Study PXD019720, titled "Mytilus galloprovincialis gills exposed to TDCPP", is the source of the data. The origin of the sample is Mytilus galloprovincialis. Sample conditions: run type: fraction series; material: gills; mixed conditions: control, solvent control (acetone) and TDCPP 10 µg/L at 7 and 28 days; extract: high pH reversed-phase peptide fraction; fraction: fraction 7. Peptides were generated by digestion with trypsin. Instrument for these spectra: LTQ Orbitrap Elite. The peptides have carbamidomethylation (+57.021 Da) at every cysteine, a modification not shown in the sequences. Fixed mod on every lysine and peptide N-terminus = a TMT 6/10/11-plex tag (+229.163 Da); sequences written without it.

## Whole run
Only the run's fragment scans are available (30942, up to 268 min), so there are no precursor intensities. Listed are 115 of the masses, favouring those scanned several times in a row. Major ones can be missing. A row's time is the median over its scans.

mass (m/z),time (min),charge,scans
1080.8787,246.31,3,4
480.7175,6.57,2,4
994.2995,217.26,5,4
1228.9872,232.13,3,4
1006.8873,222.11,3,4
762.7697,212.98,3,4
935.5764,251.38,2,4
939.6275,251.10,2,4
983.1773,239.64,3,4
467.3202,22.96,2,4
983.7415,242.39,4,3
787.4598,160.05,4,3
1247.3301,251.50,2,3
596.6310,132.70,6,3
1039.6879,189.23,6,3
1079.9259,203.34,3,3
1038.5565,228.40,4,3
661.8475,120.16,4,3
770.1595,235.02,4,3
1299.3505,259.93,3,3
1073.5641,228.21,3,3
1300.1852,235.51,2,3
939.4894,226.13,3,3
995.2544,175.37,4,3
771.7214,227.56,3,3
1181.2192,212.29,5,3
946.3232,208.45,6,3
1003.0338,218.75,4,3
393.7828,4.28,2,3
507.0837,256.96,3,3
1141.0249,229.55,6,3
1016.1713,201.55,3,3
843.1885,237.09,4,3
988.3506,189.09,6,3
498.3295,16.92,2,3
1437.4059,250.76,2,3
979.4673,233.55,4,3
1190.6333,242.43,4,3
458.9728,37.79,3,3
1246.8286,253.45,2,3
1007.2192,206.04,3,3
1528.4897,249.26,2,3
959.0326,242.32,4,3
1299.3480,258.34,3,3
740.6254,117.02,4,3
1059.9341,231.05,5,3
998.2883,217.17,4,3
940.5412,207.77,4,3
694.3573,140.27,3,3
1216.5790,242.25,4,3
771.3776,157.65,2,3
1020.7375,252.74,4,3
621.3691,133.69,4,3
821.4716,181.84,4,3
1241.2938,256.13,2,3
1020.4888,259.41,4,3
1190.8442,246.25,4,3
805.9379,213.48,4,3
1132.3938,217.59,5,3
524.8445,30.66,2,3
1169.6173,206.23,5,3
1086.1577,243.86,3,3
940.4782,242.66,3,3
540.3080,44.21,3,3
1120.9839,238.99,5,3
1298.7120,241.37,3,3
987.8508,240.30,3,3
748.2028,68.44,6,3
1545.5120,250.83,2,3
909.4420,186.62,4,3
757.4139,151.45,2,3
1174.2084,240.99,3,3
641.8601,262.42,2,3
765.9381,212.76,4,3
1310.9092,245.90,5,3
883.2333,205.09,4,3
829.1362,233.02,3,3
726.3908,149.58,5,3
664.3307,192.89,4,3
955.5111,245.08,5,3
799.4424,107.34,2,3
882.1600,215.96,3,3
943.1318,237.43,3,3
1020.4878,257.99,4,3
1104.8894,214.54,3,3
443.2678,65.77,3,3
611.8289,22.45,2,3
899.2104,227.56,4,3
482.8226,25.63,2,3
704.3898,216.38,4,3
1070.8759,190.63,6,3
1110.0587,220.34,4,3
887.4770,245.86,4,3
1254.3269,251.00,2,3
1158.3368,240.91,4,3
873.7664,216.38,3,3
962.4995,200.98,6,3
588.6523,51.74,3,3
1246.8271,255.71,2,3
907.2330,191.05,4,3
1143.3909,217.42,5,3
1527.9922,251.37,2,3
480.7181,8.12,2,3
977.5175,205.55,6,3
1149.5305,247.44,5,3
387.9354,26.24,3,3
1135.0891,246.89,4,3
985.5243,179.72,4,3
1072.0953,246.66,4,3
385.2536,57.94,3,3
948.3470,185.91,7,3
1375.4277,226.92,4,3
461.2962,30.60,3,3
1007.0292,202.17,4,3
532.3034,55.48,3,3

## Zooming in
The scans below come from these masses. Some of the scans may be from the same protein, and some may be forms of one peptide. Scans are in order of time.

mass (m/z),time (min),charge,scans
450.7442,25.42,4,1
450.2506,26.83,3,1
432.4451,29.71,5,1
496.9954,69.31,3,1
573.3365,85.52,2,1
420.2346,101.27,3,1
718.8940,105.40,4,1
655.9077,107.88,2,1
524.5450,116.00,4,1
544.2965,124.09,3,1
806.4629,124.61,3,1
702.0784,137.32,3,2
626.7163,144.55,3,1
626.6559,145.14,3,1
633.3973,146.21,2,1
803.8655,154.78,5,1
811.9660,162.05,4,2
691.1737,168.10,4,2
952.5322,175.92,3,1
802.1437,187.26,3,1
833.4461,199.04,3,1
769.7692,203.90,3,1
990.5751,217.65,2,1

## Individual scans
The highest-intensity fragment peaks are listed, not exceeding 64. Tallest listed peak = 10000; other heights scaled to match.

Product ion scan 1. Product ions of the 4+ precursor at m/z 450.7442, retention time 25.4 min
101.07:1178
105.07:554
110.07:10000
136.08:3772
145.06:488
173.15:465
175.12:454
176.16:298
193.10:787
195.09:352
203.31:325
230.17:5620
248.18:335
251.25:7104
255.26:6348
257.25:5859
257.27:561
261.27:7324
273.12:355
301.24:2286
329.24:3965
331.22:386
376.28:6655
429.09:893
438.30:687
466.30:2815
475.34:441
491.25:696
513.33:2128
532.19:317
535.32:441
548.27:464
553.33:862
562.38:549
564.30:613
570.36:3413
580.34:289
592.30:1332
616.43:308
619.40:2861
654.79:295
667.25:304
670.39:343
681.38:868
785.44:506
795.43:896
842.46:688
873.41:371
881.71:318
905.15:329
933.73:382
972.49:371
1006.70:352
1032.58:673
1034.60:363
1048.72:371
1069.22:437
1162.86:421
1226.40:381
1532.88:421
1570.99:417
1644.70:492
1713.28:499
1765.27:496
Ion assignments:
376.28: y1 +K
513.33: y2 +H
570.36: y3 +G
785.44: y5 +SQ
842.46: y6 +G
491.25: y12+++
329.24: b1 +V
466.30: b2 +H
553.33: b3 +S
681.38: b4 +Q
795.43: b6 +GG
535.32: b3-H2O
301.24: a1
438.30: a2
145.06: internal-GS
195.09: internal-GH
273.12: internal-SQG
101.07: Imm-Q
110.07: Imm-H
136.08: Imm-Y
230.17: tag ion
Candidate: VHSQGGYGSQGHK [0.99]
From: phenylalanine--tRNA ligase (MGAL_10B027960, A0A8B6EBF2)

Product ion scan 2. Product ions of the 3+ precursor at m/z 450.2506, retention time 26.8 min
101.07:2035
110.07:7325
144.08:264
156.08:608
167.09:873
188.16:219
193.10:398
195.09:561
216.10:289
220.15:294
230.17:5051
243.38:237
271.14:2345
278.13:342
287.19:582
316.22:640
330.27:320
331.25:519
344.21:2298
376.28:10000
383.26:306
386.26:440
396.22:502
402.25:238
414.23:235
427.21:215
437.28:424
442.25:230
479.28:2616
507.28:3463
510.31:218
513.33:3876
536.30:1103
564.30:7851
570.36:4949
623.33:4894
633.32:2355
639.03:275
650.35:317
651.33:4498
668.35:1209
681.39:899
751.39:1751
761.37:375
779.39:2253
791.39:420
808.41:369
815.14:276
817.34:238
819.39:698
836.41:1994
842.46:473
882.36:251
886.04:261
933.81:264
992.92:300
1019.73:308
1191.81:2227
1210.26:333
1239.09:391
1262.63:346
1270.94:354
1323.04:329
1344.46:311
Relative to scan 1, the neutral mass is about 451.22 Da lighter. Shared peaks include scan 1's y1, y2, y3 and y6. Moved by the same mass: that scan's b6 to 344.21 (b2 here).
Ion assignments:
376.28: y1 +K
513.33: y2 +H
570.36: y3 +G
842.46: y6 +GSQ
287.19: b1 +G
344.21: b2 +G
507.28: b3 +Y
564.30: b4 +G
651.33: b5 +S
779.39: b6 +Q
836.41: b7 +G
681.39: y4-NH3
633.32: b5-H2O
761.37: b6-H2O
819.39: b7-NH3
316.22: a2
479.28: a3
536.30: a4
623.33: a5
751.39: a6
808.41: a7
167.09: internal-GH-CO
195.09: internal-GH
216.10: internal-SQ
101.07: Imm-Q
110.07: Imm-H
230.17: tag ion
Candidate: GGYGSQGHK [0.99]
From: phenylalanine--tRNA ligase (MGAL_10B027960, A0A8B6EBF2)

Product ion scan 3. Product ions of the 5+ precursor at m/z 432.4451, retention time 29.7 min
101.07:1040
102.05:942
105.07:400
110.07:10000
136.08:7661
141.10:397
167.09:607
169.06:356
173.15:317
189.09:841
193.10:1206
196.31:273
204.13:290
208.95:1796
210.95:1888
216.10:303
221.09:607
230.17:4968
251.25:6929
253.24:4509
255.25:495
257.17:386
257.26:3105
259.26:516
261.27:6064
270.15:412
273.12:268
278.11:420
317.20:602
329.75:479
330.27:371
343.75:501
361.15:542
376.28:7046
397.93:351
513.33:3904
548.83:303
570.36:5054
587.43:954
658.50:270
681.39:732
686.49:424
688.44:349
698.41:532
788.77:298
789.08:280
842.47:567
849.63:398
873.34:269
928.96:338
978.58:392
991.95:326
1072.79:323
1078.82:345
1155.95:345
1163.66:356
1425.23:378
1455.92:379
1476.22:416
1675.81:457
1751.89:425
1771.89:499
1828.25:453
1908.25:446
Compared with scan 1, this peptide measures about 358.24 Da heavier. Shared peaks include that scan's y1, y2, y3 and y6.
Ion assignments:
376.28: y1 +K
513.33: y2 +H
257.17: y2++
570.36: y3 +G
698.41: y4 +Q
842.47: y6 +GS
587.43: b1 +K
686.49: b2 +V
343.75: b2++
548.83: b6++
681.39: y4-NH3
658.50: a2
193.10: internal-GY-CO
216.10: internal-SQ
221.09: internal-GY
273.12: internal-GSQ
278.11: internal-GGY
101.07: Imm-Q
110.07: Imm-H
136.08: Imm-Y
230.17: tag ion
Candidate: KVHSQ(deam)GGYGSQGHK [0.90]
From: phenylalanine--tRNA ligase (MGAL_10B027960, A0A8B6EBF2)

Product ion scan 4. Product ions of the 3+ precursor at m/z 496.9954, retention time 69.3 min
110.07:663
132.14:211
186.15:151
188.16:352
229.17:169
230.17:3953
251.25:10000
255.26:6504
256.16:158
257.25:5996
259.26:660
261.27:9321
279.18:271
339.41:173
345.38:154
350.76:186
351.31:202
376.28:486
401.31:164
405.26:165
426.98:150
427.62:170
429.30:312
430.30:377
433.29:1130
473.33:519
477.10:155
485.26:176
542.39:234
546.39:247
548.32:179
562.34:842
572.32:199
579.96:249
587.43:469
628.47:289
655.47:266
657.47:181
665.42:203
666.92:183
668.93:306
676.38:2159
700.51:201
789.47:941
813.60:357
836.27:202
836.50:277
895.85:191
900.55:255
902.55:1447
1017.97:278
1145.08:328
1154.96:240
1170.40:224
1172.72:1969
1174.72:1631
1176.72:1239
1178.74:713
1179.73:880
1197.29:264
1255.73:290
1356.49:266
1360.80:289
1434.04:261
Ion assignments:
376.28: y1 +K
433.29: y2 +G
562.34: y3 +E
676.38: y4 +N
789.47: y5 +I
902.55: y6 +L
587.43: b1 +K
700.51: b2 +L
350.76: b2++
813.60: b3 +I
230.17: tag ion
Candidate: KLINEGK [0.90]
From: phenylalanine--tRNA ligase (MGAL_10B027960, A0A8B6EBF2)

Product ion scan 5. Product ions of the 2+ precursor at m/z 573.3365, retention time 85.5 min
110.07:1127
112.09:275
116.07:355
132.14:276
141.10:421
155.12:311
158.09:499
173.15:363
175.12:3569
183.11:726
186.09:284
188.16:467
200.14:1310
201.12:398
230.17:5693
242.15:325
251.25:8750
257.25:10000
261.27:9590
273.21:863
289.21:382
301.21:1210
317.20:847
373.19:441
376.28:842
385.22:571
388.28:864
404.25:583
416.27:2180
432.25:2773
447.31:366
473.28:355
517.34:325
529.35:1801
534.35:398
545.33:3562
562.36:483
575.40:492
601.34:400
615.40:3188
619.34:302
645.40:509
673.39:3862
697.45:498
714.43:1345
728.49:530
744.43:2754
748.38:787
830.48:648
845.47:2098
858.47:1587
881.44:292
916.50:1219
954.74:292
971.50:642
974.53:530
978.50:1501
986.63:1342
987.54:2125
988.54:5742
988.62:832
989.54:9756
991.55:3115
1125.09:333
Ion assignments:
175.12: y1 +R
473.28: y4 +ANI
601.34: y5 +Q
714.43: y6 +L
845.47: y7 +M
301.21: b1 +A
432.25: b2 +M
545.33: b3 +L
673.39: b4 +Q
744.43: b5 +A
858.47: b6 +N
158.09: y1-NH3
385.22: y3-NH3
273.21: a1
404.25: a2
517.34: a3
645.40: a4
830.48: a6
373.19: internal-MLQ
112.09: Imm-R-NH3
230.17: tag ion
Candidate: AMLQANIR [0.99]
From: Clathrin heavy chain (MGAL_10B026917, A0A8B6GYC9)
Probable second peptide in the scan: SVLPAAK, charge 2, m/z 572.38; its peaks: y1 376.28, b2 416.27, y2 447.31, b3 529.35, y4 615.40, b5 697.45, y5 728.49

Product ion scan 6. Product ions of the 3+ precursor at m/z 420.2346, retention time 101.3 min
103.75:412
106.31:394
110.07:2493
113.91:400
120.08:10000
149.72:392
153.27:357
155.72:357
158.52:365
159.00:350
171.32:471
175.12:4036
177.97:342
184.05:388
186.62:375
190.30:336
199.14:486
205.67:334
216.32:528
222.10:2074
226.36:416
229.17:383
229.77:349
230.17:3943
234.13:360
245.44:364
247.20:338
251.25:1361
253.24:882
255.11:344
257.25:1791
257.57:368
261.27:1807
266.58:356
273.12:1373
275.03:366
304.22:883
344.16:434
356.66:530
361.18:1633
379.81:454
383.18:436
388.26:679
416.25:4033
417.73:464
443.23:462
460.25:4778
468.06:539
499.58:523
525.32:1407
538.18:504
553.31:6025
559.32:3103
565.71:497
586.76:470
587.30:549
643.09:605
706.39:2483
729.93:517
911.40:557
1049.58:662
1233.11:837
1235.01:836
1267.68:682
Ion assignments:
175.12: y1 +R
361.18: y3 +AD
460.25: y4 +V
559.32: y5 +V
706.39: y6 +F
416.25: b1 +W
553.31: b2 +H
273.12: y2-NH3
344.16: y3-NH3
443.23: y4-NH3
388.26: a1
525.32: a2
199.14: internal-VV
110.07: Imm-H
120.08: Imm-F
230.17: tag ion
Candidate: WHFVVADR [0.99]
From: Laminin, alpha 1/2 (MGAL_10B063677, A0A8B6CWL8)

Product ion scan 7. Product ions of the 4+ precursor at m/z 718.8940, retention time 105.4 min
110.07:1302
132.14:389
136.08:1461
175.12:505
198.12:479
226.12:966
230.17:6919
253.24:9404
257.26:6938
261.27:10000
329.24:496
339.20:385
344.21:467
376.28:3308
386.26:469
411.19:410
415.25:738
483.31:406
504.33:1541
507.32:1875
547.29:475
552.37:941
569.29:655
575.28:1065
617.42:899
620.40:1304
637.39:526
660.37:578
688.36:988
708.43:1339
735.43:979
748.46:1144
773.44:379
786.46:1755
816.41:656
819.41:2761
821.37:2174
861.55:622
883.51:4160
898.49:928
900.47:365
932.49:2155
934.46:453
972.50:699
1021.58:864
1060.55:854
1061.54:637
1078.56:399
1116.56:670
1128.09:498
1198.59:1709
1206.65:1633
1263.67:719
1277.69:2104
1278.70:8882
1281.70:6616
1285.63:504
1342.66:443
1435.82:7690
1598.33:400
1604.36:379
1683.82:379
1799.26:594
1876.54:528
Ion assignments: no assignments
Candidate: unknown

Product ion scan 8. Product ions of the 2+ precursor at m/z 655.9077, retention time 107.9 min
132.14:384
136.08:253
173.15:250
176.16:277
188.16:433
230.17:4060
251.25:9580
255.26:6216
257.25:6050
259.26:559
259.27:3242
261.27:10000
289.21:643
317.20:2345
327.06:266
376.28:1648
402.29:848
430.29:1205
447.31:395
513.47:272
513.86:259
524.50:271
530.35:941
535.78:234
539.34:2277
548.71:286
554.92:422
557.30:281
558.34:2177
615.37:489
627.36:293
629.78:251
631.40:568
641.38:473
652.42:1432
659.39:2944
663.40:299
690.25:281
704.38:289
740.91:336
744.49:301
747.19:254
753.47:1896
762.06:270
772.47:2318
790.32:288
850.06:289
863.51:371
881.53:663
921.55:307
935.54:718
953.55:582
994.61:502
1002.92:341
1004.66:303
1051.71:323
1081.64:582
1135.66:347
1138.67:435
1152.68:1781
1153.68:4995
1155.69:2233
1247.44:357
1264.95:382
Ion assignments:
376.28: y1 +K
539.34: y2 +Y
652.42: y3 +L
753.47: y4 +T
881.53: y5 +Q
994.61: y6 +L
317.20: b1 +S
430.29: b2 +L
558.34: b3 +Q
659.39: b4 +T
772.47: b5 +L
935.54: b6 +Y
863.51: y5-H2O
641.38: b4-H2O
289.21: a1
402.29: a2
530.35: a3
631.40: a4
136.08: Imm-Y
230.17: tag ion
Candidate: SLQTLYK [0.99]
From: phenylalanine--tRNA ligase (MGAL_10B027960, A0A8B6EBF2)

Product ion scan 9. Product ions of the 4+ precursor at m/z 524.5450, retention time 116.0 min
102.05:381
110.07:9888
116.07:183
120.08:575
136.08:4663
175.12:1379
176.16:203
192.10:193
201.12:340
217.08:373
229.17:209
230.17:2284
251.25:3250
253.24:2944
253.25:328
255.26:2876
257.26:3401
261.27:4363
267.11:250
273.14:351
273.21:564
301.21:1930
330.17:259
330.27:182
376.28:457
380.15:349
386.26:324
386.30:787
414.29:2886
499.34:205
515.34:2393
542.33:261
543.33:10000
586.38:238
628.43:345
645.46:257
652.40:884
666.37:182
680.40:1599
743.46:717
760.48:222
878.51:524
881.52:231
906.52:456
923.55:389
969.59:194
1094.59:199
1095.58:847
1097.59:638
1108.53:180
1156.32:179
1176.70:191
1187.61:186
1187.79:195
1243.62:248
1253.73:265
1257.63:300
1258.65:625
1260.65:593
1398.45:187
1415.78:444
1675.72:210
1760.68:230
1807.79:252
Ion assignments:
175.12: y1 +R
645.46: y3 +IK
760.48: y4 +D
923.55: y5 +Y
1415.78: y9
301.21: b1 +A
414.29: b2 +L
543.33: b3 +E
680.40: b4 +H
628.43: y3-NH3
743.46: y4-NH3
906.52: y5-NH3
273.21: a1
386.30: a2
515.34: a3
652.40: a4
217.08: internal-TD
267.11: internal-EH
330.17: internal-TDL
380.15: internal-YTD
586.38: internal-DIK
102.05: Imm-E
110.07: Imm-H
136.08: Imm-Y
230.17: tag ion
Candidate: ALEHYTDLYDIKR [0.99]
From: Clathrin heavy chain (MGAL_10B026917, A0A8B6GYC9)

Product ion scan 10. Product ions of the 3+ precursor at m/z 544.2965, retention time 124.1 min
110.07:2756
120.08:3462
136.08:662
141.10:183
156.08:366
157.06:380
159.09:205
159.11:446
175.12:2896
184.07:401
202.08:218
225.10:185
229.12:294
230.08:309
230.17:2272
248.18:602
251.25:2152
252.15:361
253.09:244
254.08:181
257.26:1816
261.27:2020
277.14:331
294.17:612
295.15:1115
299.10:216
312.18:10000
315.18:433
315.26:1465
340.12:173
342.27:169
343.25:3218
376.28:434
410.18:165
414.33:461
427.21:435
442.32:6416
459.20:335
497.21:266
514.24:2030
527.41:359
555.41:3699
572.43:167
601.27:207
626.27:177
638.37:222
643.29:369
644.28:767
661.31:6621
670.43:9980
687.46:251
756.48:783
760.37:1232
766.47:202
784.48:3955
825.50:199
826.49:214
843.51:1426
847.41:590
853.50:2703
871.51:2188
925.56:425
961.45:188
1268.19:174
Ion assignments:
175.12: y1 +R
312.18: y2 +H
427.21: y3 +D
514.24: y4 +S
661.31: y5 +F
760.37: y6 +V
847.41: y7 +S
961.45: y8 +N
343.25: b1 +I
442.32: b2 +V
555.41: b3 +L
670.43: b4 +D
784.48: b5 +N
871.51: b6 +S
294.17: y2-H2O
295.15: y2-NH3
410.18: y3-NH3
497.21: y4-NH3
643.29: y5-H2O
644.28: y5-NH3
766.47: b5-H2O
853.50: b6-H2O
315.26: a1
414.33: a2
527.41: a3
756.48: a5
843.51: a6
184.07: internal-NS-H2O
202.08: internal-NS
225.10: internal-DH-CO
229.12: internal-LD
230.08: internal-DN
253.09: internal-DH
340.12: internal-SDH
110.07: Imm-H
120.08: Imm-F
230.17: tag ion
Candidate: IVLDNSVFSDHR [0.99]
From: Clathrin heavy chain (MGAL_10B026917, A0A8B6GYC9)

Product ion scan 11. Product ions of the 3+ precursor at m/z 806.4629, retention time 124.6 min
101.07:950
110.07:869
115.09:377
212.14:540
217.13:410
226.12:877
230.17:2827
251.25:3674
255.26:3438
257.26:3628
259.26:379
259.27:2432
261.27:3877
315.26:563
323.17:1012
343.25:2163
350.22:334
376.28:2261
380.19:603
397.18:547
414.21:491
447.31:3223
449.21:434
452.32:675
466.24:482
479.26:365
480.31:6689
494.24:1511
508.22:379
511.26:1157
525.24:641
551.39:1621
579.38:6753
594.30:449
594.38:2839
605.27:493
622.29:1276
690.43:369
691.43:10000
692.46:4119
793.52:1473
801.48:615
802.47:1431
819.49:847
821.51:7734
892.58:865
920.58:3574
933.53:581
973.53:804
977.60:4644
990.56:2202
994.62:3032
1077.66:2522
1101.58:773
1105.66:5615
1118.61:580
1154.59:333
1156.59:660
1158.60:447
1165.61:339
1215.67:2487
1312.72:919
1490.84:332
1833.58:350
Ion assignments:
376.28: y1 +K
447.31: y2 +A
594.38: y3 +F
691.43: y4 +P
819.49: y5 +Q
933.53: y6 +N
990.56: y7 +G
1118.61: y8 +Q
1215.67: y9 +P
1312.72: y10 +P
343.25: b1 +L
480.31: b2 +H
579.38: b3 +V
692.46: b4 +I
821.51: b5 +E
920.58: b6 +V
977.60: b7 +G
1105.66: b8 +Q
802.47: y5-NH3
973.53: y7-NH3
1101.58: y8-NH3
315.26: a1
452.32: a2
551.39: a3
793.52: a5
892.58: a6
1077.66: a8
226.12: internal-QP
323.17: internal-QPP
350.22: internal-HVI
380.19: internal-GQPP
397.18: internal-PQGN
479.26: internal-HVIE
494.24: internal-PPQGN
525.24: internal-PQGNQ
622.29: internal-PPQGNQ
101.07: Imm-Q
110.07: Imm-H
230.17: tag ion
Candidate: LHVIEVGQPPQGNQPFAK [0.99]
From: Clathrin heavy chain (MGAL_10B026917, A0A8B6GYC9)

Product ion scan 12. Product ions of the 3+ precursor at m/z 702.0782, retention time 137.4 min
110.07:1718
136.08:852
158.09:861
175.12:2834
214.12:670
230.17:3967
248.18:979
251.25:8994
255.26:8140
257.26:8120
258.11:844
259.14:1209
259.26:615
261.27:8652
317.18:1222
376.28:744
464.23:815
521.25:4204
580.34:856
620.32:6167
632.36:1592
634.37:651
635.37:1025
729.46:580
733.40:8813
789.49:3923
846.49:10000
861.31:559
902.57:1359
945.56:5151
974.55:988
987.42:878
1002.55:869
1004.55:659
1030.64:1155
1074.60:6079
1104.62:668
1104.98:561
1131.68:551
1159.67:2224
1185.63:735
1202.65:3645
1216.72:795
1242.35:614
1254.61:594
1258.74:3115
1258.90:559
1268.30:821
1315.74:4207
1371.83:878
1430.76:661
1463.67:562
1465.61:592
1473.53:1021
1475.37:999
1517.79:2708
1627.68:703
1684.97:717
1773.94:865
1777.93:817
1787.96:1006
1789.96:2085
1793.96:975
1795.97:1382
Ion assignments:
175.12: y1 +R
464.23: y4 +GMT
521.25: y5 +G
620.32: y6 +V
733.40: y7 +L
846.49: y8 +I
945.56: y9 +V
1074.60: y10 +E
1202.65: y11 +Q
1315.74: y12 +I
1430.76: y13 +D
1517.79: y14 +S
789.49: b3 +KSD
902.57: b4 +I
1030.64: b5 +Q
1159.67: b6 +E
580.34: b6++
1258.74: b7 +V
1371.83: b8 +I
158.09: y1-NH3
259.14: y2-NH3
1185.63: y11-NH3
1131.68: a6
214.12: internal-VGG
258.11: internal-QE
230.17: tag ion
Candidate: KSDIQEVILVGGMTR [0.99]
From: Molecular chaperone DnaK (MGAL_10B029984, A0A8B6FW92)

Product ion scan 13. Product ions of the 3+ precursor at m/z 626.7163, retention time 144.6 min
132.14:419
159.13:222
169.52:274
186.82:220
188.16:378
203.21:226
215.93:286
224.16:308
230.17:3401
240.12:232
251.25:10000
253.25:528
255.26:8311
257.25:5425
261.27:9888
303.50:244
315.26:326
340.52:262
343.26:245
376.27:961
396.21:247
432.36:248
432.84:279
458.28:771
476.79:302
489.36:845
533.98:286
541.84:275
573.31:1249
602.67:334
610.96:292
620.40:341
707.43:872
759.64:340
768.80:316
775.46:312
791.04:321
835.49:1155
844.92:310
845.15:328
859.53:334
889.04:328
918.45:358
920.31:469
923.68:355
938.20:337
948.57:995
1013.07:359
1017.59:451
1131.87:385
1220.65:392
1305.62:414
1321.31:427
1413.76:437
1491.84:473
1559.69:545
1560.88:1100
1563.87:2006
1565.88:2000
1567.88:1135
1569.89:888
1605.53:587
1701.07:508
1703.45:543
Ion assignments:
376.27: y1 +K
489.36: y2 +L
620.40: y3 +M
707.43: y4 +S
835.49: y5 +Q
948.57: y6 +I
343.26: b1 +I
458.28: b2 +D
573.31: b3 +D
315.26: a1
230.17: tag ion
Candidate: IDDKIQSMLK [0.90]
From: phenylalanine--tRNA ligase (MGAL_10B027960, A0A8B6EBF2)

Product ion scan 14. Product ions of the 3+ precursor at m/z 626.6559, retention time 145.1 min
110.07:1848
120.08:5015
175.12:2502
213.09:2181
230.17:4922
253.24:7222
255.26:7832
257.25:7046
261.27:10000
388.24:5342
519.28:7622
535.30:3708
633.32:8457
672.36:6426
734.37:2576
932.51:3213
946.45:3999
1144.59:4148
Ion assignments:
175.12: y1 +R
535.30: y4 +NFV
672.36: y5 +H
932.51: y7 +FL
1144.59: y9 +PD
388.24: b2 +SA
519.28: b3 +M
633.32: b4 +N
734.37: b5 +T
946.45: b7 +PD
213.09: internal-PD
110.07: Imm-H
120.08: Imm-F
230.17: tag ion
Candidate: SAMNTPDFLHNFVR [0.99]
From: Vascular endothelial growth factor C/D (MGAL_10B072010, A0A8B6ETK8)

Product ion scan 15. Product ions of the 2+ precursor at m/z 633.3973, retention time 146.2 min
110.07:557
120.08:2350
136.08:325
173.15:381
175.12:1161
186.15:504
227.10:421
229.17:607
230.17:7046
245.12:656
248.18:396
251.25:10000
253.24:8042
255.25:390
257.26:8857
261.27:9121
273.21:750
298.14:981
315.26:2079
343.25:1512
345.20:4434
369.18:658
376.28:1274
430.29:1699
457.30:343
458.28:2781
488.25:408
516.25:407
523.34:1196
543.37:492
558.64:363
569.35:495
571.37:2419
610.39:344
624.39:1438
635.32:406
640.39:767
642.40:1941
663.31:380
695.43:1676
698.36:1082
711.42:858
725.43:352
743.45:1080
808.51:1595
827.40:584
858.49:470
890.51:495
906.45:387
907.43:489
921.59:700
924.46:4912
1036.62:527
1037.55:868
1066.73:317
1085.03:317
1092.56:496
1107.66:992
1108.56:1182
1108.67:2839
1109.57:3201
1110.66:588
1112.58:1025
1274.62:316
Ion assignments:
376.28: y1 +K
523.34: y2 +F
624.39: y3 +T
695.43: y4 +A
808.51: y5 +L
921.59: y6 +I
345.20: b1 +D
458.28: b2 +I
571.37: b3 +L
642.40: b4 +A
743.45: b5 +T
890.51: b6 +F
725.43: b5-H2O
430.29: a2
543.37: a3
120.08: Imm-F
230.17: tag ion
Candidate: DILATFK [0.99]
From: EF-hand domain-containing protein (MGAL_10B006061, A0A8B6FWZ8)
Probable second peptide in the scan: LPEAAFFSR, charge 2, m/z 633.86; its peaks: y1 175.12, b3 569.35, b4 640.39, y6 698.36, b5 711.42, y7 827.40, b6 858.49, y8 924.46

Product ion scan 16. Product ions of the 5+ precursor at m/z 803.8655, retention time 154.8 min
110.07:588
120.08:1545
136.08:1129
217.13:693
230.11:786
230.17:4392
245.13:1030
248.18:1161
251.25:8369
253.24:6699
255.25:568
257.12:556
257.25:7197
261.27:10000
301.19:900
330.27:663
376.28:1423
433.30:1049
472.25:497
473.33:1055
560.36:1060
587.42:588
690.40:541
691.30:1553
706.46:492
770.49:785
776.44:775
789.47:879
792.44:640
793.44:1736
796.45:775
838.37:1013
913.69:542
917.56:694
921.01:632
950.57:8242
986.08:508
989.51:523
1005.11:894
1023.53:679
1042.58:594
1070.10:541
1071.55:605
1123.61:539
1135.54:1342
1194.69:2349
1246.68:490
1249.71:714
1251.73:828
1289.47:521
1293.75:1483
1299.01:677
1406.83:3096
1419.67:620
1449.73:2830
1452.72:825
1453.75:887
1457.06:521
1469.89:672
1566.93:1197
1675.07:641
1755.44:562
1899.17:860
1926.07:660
Ion assignments:
376.28: y1 +K
433.30: y2 +G
690.40: y4 +EQ
789.47: y5 +V
1406.83: y8 +PYK
587.42: b1 +K
950.57: b4 +FTD
1194.69: b6 +PF
1293.75: b7 +V
472.25: internal-PFVQ
120.08: Imm-F
136.08: Imm-Y
230.17: tag ion
Candidate: KFTDPFVQQELTDFPKPYKVEQGK [0.90]
From: Heat shock 70kDa protein 4 (MGAL_10B001456, A0A8B6HQH7)

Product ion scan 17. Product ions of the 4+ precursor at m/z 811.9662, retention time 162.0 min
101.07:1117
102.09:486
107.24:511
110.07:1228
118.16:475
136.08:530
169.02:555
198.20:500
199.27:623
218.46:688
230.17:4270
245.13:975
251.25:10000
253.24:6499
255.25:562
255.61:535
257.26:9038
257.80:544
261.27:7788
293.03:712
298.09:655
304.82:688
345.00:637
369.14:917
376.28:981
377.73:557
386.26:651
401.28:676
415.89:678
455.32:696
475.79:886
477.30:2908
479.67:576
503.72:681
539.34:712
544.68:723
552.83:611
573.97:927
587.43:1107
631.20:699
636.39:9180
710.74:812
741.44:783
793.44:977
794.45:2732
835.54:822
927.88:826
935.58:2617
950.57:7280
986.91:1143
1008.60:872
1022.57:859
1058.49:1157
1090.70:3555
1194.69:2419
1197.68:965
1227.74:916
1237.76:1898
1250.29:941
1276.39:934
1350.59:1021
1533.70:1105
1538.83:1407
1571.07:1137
Against scan 16, the neutral mass is about 770.46 Da lighter. Shared peaks include scan 16's b1, b4, b6 and y1. Moved by the same mass: that scan's y8 to 636.39 (y3 here).
Ion assignments:
376.28: y1 +K
539.34: y2 +Y
636.39: y3 +P
1090.70: y5 +PK
1237.76: y6 +F
587.43: b1 +K
835.54: b3 +FT
950.57: b4 +D
475.79: b4++
1194.69: b6 +PF
101.07: Imm-Q
136.08: Imm-Y
230.17: tag ion
Candidate: KFTDPFVQQELTDFPKPYK [0.99]
From: Heat shock 70kDa protein 4 (MGAL_10B001456, A0A8B6HQH7)

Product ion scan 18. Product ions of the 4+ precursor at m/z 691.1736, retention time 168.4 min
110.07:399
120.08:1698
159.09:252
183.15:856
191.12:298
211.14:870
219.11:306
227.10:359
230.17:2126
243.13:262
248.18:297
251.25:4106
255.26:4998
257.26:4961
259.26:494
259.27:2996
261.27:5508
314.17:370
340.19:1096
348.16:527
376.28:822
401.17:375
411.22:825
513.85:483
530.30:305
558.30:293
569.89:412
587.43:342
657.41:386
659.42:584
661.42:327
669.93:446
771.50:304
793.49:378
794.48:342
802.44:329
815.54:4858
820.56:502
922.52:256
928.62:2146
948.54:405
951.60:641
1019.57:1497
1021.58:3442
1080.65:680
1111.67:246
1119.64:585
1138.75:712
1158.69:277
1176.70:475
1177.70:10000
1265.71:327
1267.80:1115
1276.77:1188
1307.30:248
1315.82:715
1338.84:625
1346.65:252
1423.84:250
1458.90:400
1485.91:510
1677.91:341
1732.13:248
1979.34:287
Ion assignments:
376.28: y1 +K
820.56: y3 +SK
951.60: y4 +M
1080.65: y5 +E
1177.70: y6 +P
1276.77: y7 +V
1423.84: y8 +F
587.43: b1 +K
815.54: b3 +ID
928.62: b4 +L
1138.75: b6 +PI
569.89: b6++
1267.80: b7 +E
1338.84: b8 +A
669.93: b8++
1485.91: b9 +F
314.17: internal-IEA
340.19: internal-PIE
348.16: internal-EAF
411.22: internal-PIEA
558.30: internal-PIEAF
802.44: internal-PEMSK
120.08: Imm-F
230.17: tag ion
Candidate: KIDLPIEAFVPEMSKK [0.99]
From: Heat shock 70kDa protein 4 (MGAL_10B001456, A0A8B6HQH7)

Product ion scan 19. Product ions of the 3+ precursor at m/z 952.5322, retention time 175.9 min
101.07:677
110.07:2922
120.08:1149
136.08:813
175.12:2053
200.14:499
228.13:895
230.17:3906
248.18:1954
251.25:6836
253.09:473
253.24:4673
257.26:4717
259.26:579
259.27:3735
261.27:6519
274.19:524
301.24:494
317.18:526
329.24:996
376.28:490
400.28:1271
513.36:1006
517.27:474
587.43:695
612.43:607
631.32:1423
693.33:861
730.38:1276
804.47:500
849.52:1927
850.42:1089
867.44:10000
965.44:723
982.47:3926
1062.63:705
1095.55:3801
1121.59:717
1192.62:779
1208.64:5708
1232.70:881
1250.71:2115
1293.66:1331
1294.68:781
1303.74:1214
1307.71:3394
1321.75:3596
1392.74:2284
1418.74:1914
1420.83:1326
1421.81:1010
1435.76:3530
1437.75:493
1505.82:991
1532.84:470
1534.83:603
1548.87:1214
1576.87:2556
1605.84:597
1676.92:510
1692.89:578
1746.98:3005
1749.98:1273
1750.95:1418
Ion assignments:
175.12: y1 +R
517.27: y4 +NLD
631.32: y5 +N
730.38: y6 +V
867.44: y7 +H
982.47: y8 +D
1095.55: y9 +I
1208.64: y10 +L
1307.71: y11 +V
1435.76: y12 +Q
1534.83: y13 +V
1692.89: y15 +SA
587.43: b1 +K
849.52: b3 +FD
1062.63: b5 +VN
1250.71: b7 +TS
1321.75: b8 +A
1420.83: b9 +V
1548.87: b10 +Q
850.42: y7-NH3
965.44: y8-NH3
1418.74: y12-NH3
1232.70: b7-H2O
1303.74: b8-H2O
200.14: internal-VQ-CO
228.13: internal-VQ
253.09: internal-DH
101.07: Imm-Q
110.07: Imm-H
120.08: Imm-F
230.17: tag ion
Candidate: KFDVNTSAVQVLIDHVNNLDR [0.99]
From: Clathrin heavy chain (MGAL_10B026917, A0A8B6GYC9)

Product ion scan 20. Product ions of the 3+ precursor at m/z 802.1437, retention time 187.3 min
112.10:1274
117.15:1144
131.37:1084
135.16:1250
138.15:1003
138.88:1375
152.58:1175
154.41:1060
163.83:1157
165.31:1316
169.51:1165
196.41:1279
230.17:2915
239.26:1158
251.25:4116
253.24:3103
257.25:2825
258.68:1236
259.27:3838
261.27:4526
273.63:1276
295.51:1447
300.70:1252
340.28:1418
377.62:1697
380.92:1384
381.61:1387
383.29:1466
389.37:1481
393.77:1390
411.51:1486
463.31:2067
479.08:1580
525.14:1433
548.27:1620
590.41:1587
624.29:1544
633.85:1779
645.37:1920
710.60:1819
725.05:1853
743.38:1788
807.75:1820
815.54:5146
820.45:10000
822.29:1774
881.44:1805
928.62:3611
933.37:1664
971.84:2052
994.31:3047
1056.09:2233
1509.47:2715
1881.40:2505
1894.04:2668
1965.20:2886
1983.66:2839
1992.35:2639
Against scan 18, this peptide measures about 357.26 Da lighter. Shared peaks include that scan's b3 and b4. Moved by the same mass: scan 18's y3 to 463.31 (y2 here), y6 to 820.45 (y5 here).
Ion assignments:
463.31: y2 +SK
820.45: y5 +PEM
633.85: y9++
815.54: b3 +KID
928.62: b4 +L
230.17: tag ion
Candidate: KIDLPIEAFVPEMSK [0.90]
From: Heat shock 70kDa protein 4 (MGAL_10B001456, A0A8B6HQH7)

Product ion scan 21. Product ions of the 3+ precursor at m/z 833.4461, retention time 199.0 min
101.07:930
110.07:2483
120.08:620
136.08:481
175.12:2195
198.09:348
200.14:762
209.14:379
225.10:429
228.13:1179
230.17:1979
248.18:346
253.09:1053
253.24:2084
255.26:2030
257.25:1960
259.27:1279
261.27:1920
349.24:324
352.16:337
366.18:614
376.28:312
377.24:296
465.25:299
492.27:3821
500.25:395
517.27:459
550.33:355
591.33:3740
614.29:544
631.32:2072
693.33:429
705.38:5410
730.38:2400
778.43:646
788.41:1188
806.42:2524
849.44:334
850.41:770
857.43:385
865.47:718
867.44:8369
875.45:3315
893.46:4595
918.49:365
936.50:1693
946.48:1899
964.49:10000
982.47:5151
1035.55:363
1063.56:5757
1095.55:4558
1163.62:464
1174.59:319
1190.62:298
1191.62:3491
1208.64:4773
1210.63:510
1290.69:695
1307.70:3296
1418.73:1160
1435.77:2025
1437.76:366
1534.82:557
Relative to scan 19, this peptide measures about 357.26 Da lighter. Recurring here: that scan's y6, y7, y8, y9, y10, y11, y12 and y13. Moved by the same mass: scan 19's b3 to 492.27 (b2 here), b5 to 705.38 (b4 here), b7 to 893.46 (b6 here), b8 to 964.49 (b7 here), b9 to 1063.56 (b8 here).
Ion assignments:
175.12: y1 +R
517.27: y4 +NLD
631.32: y5 +N
730.38: y6 +V
867.44: y7 +H
982.47: y8 +D
1095.55: y9 +I
1208.64: y10 +L
1307.70: y11 +V
1435.77: y12 +Q
1534.82: y13 +V
377.24: b1 +F
492.27: b2 +D
591.33: b3 +V
705.38: b4 +N
806.42: b5 +T
893.46: b6 +S
964.49: b7 +A
1063.56: b8 +V
1191.62: b9 +Q
1290.69: b10 +V
500.25: y4-NH3
614.29: y5-NH3
849.44: y7-H2O
850.41: y7-NH3
1190.62: y10-H2O
1418.73: y12-NH3
788.41: b5-H2O
875.45: b6-H2O
946.48: b7-H2O
1174.59: b9-NH3
349.24: a1
778.43: a5
865.47: a6
936.50: a7
1163.62: a9
200.14: internal-VQ-CO
225.10: internal-DH-CO
228.13: internal-VQ
253.09: internal-DH
352.16: internal-DHV
366.18: internal-IDH
465.25: internal-IDHV
101.07: Imm-Q
110.07: Imm-H
120.08: Imm-F
230.17: tag ion
Candidate: FDVNTSAVQVLIDHVNNLDR [0.99]
From: Clathrin heavy chain (MGAL_10B026917, A0A8B6GYC9)

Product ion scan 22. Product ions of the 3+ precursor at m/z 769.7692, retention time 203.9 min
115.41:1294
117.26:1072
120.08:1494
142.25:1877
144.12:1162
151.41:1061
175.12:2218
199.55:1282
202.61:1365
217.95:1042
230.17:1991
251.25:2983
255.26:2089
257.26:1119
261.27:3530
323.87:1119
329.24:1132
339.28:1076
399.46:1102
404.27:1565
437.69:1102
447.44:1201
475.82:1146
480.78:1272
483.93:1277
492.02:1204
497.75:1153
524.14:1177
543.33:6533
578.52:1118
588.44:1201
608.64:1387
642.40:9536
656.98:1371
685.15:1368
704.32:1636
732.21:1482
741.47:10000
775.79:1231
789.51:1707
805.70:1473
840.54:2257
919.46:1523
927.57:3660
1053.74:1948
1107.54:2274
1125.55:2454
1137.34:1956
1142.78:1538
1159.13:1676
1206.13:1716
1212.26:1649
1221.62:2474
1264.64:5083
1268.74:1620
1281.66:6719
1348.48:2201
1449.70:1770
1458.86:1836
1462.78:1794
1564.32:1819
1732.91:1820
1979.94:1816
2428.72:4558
Ion assignments:
175.12: y1 +R
1281.66: y10
329.24: b1 +V
543.33: b3 +VD
642.40: b4 +V
741.47: b5 +V
840.54: b6 +V
927.57: b7 +S
919.46: y7-NH3
1264.64: y10-NH3
120.08: Imm-F
230.17: tag ion
Candidate: VVDVVVSVPTFFTDIERR [0.90]
From: Heat shock 70kDa protein 4 (MGAL_10B001456, A0A8B6HQH7)

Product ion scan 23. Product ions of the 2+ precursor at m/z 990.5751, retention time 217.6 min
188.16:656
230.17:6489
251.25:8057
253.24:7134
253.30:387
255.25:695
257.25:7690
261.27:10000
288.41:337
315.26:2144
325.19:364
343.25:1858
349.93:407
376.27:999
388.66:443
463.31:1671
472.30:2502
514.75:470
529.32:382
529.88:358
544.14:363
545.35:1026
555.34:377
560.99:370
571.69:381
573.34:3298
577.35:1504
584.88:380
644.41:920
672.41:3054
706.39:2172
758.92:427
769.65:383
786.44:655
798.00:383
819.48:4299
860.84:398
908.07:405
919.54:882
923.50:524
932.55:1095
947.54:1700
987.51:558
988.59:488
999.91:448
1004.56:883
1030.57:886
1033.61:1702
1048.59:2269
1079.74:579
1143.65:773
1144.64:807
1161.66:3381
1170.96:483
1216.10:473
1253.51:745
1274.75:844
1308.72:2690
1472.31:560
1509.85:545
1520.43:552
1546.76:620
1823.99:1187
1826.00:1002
Ion assignments:
376.27: y1 +K
463.31: y2 +S
577.35: y3 +N
706.39: y4 +E
932.55: y6 +LL
1033.61: y7 +T
1308.72: y9 +FQ
343.25: b1 +I
472.30: b2 +E
573.34: b3 +T
672.41: b4 +V
819.48: b5 +F
947.54: b6 +Q
1048.59: b7 +T
1161.66: b8 +L
1274.75: b9 +L
555.34: b3-H2O
1030.57: b7-H2O
1143.65: b8-H2O
1144.64: b8-NH3
315.26: a1
545.35: a3
644.41: a4
919.54: a6
230.17: tag ion
Candidate: IETVFQTLLENSK [0.99]
From: Heat shock 70kDa protein 4 (MGAL_10B001456, A0A8B6HQH7)

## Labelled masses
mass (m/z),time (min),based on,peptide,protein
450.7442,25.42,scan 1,VHSQGGYGSQGHK,phenylalanine--tRNA ligase (A0A8B6EBF2)
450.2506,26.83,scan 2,GGYGSQGHK,phenylalanine--tRNA ligase (A0A8B6EBF2)
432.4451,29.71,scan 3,KVHSQ(deam)GGYGSQGHK,phenylalanine--tRNA ligase (A0A8B6EBF2)
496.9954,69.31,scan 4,KLINEGK,phenylalanine--tRNA ligase (A0A8B6EBF2)
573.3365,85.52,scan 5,AMLQANIR,Clathrin heavy chain (A0A8B6GYC9)
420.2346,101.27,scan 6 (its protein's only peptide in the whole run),WHFVVADR,"Laminin, alpha 1/2 (A0A8B6CWL8) (rests on one peptide)"
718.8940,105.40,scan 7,unknown,-
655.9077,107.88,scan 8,SLQTLYK,phenylalanine--tRNA ligase (A0A8B6EBF2)
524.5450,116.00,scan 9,ALEHYTDLYDIKR,Clathrin heavy chain (A0A8B6GYC9)
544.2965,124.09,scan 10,IVLDNSVFSDHR,Clathrin heavy chain (A0A8B6GYC9)
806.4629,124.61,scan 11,LHVIEVGQPPQGNQPFAK,Clathrin heavy chain (A0A8B6GYC9)
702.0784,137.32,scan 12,KSDIQEVILVGGMTR,Molecular chaperone DnaK (A0A8B6FW92)
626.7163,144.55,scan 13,IDDKIQSMLK,phenylalanine--tRNA ligase (A0A8B6EBF2)
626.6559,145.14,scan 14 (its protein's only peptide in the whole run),SAMNTPDFLHNFVR,Vascular endothelial growth factor C/D (A0A8B6ETK8) (rests on one peptide)
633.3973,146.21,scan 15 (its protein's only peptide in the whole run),DILATFK,EF-hand domain-containing protein (A0A8B6FWZ8) (rests on one peptide)
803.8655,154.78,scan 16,KFTDPFVQQELTDFPKPYKVEQGK,Heat shock 70kDa protein 4 (A0A8B6HQH7)
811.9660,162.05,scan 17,KFTDPFVQQELTDFPKPYK,Heat shock 70kDa protein 4 (A0A8B6HQH7)
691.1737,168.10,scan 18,KIDLPIEAFVPEMSKK,Heat shock 70kDa protein 4 (A0A8B6HQH7)
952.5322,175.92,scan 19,KFDVNTSAVQVLIDHVNNLDR,Clathrin heavy chain (A0A8B6GYC9)
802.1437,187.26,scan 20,KIDLPIEAFVPEMSK,Heat shock 70kDa protein 4 (A0A8B6HQH7)
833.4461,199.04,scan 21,FDVNTSAVQVLIDHVNNLDR,Clathrin heavy chain (A0A8B6GYC9)
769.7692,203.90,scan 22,VVDVVVSVPTFFTDIERR,Heat shock 70kDa protein 4 (A0A8B6HQH7)
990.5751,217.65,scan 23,IETVFQTLLENSK,Heat shock 70kDa protein 4 (A0A8B6HQH7)

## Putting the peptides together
- Scans 1, 2, 3, 4, 8 and 13: 6 peptides of phenylalanine--tRNA ligase (MGAL_10B027960, A0A8B6EBF2). These scans cover residues 40-46, 126-135, 157-163 and 294-307 of its 496 residues.
- Scans 5, 9, 10, 11, 19 and 21: 6 peptides of Clathrin heavy chain (MGAL_10B026917, A0A8B6GYC9). These scans cover residues 234-251, 632-644, 675-682, 1017-1028 and 1080-1100 of its 1681 residues.
- Scans 16, 17, 18, 20, 22 and 23: 6 peptides of Heat shock 70kDa protein 4 (MGAL_10B001456, A0A8B6HQH7). These scans cover residues 73-96, 138-155, 318-330 and 586-601 of its 652 residues.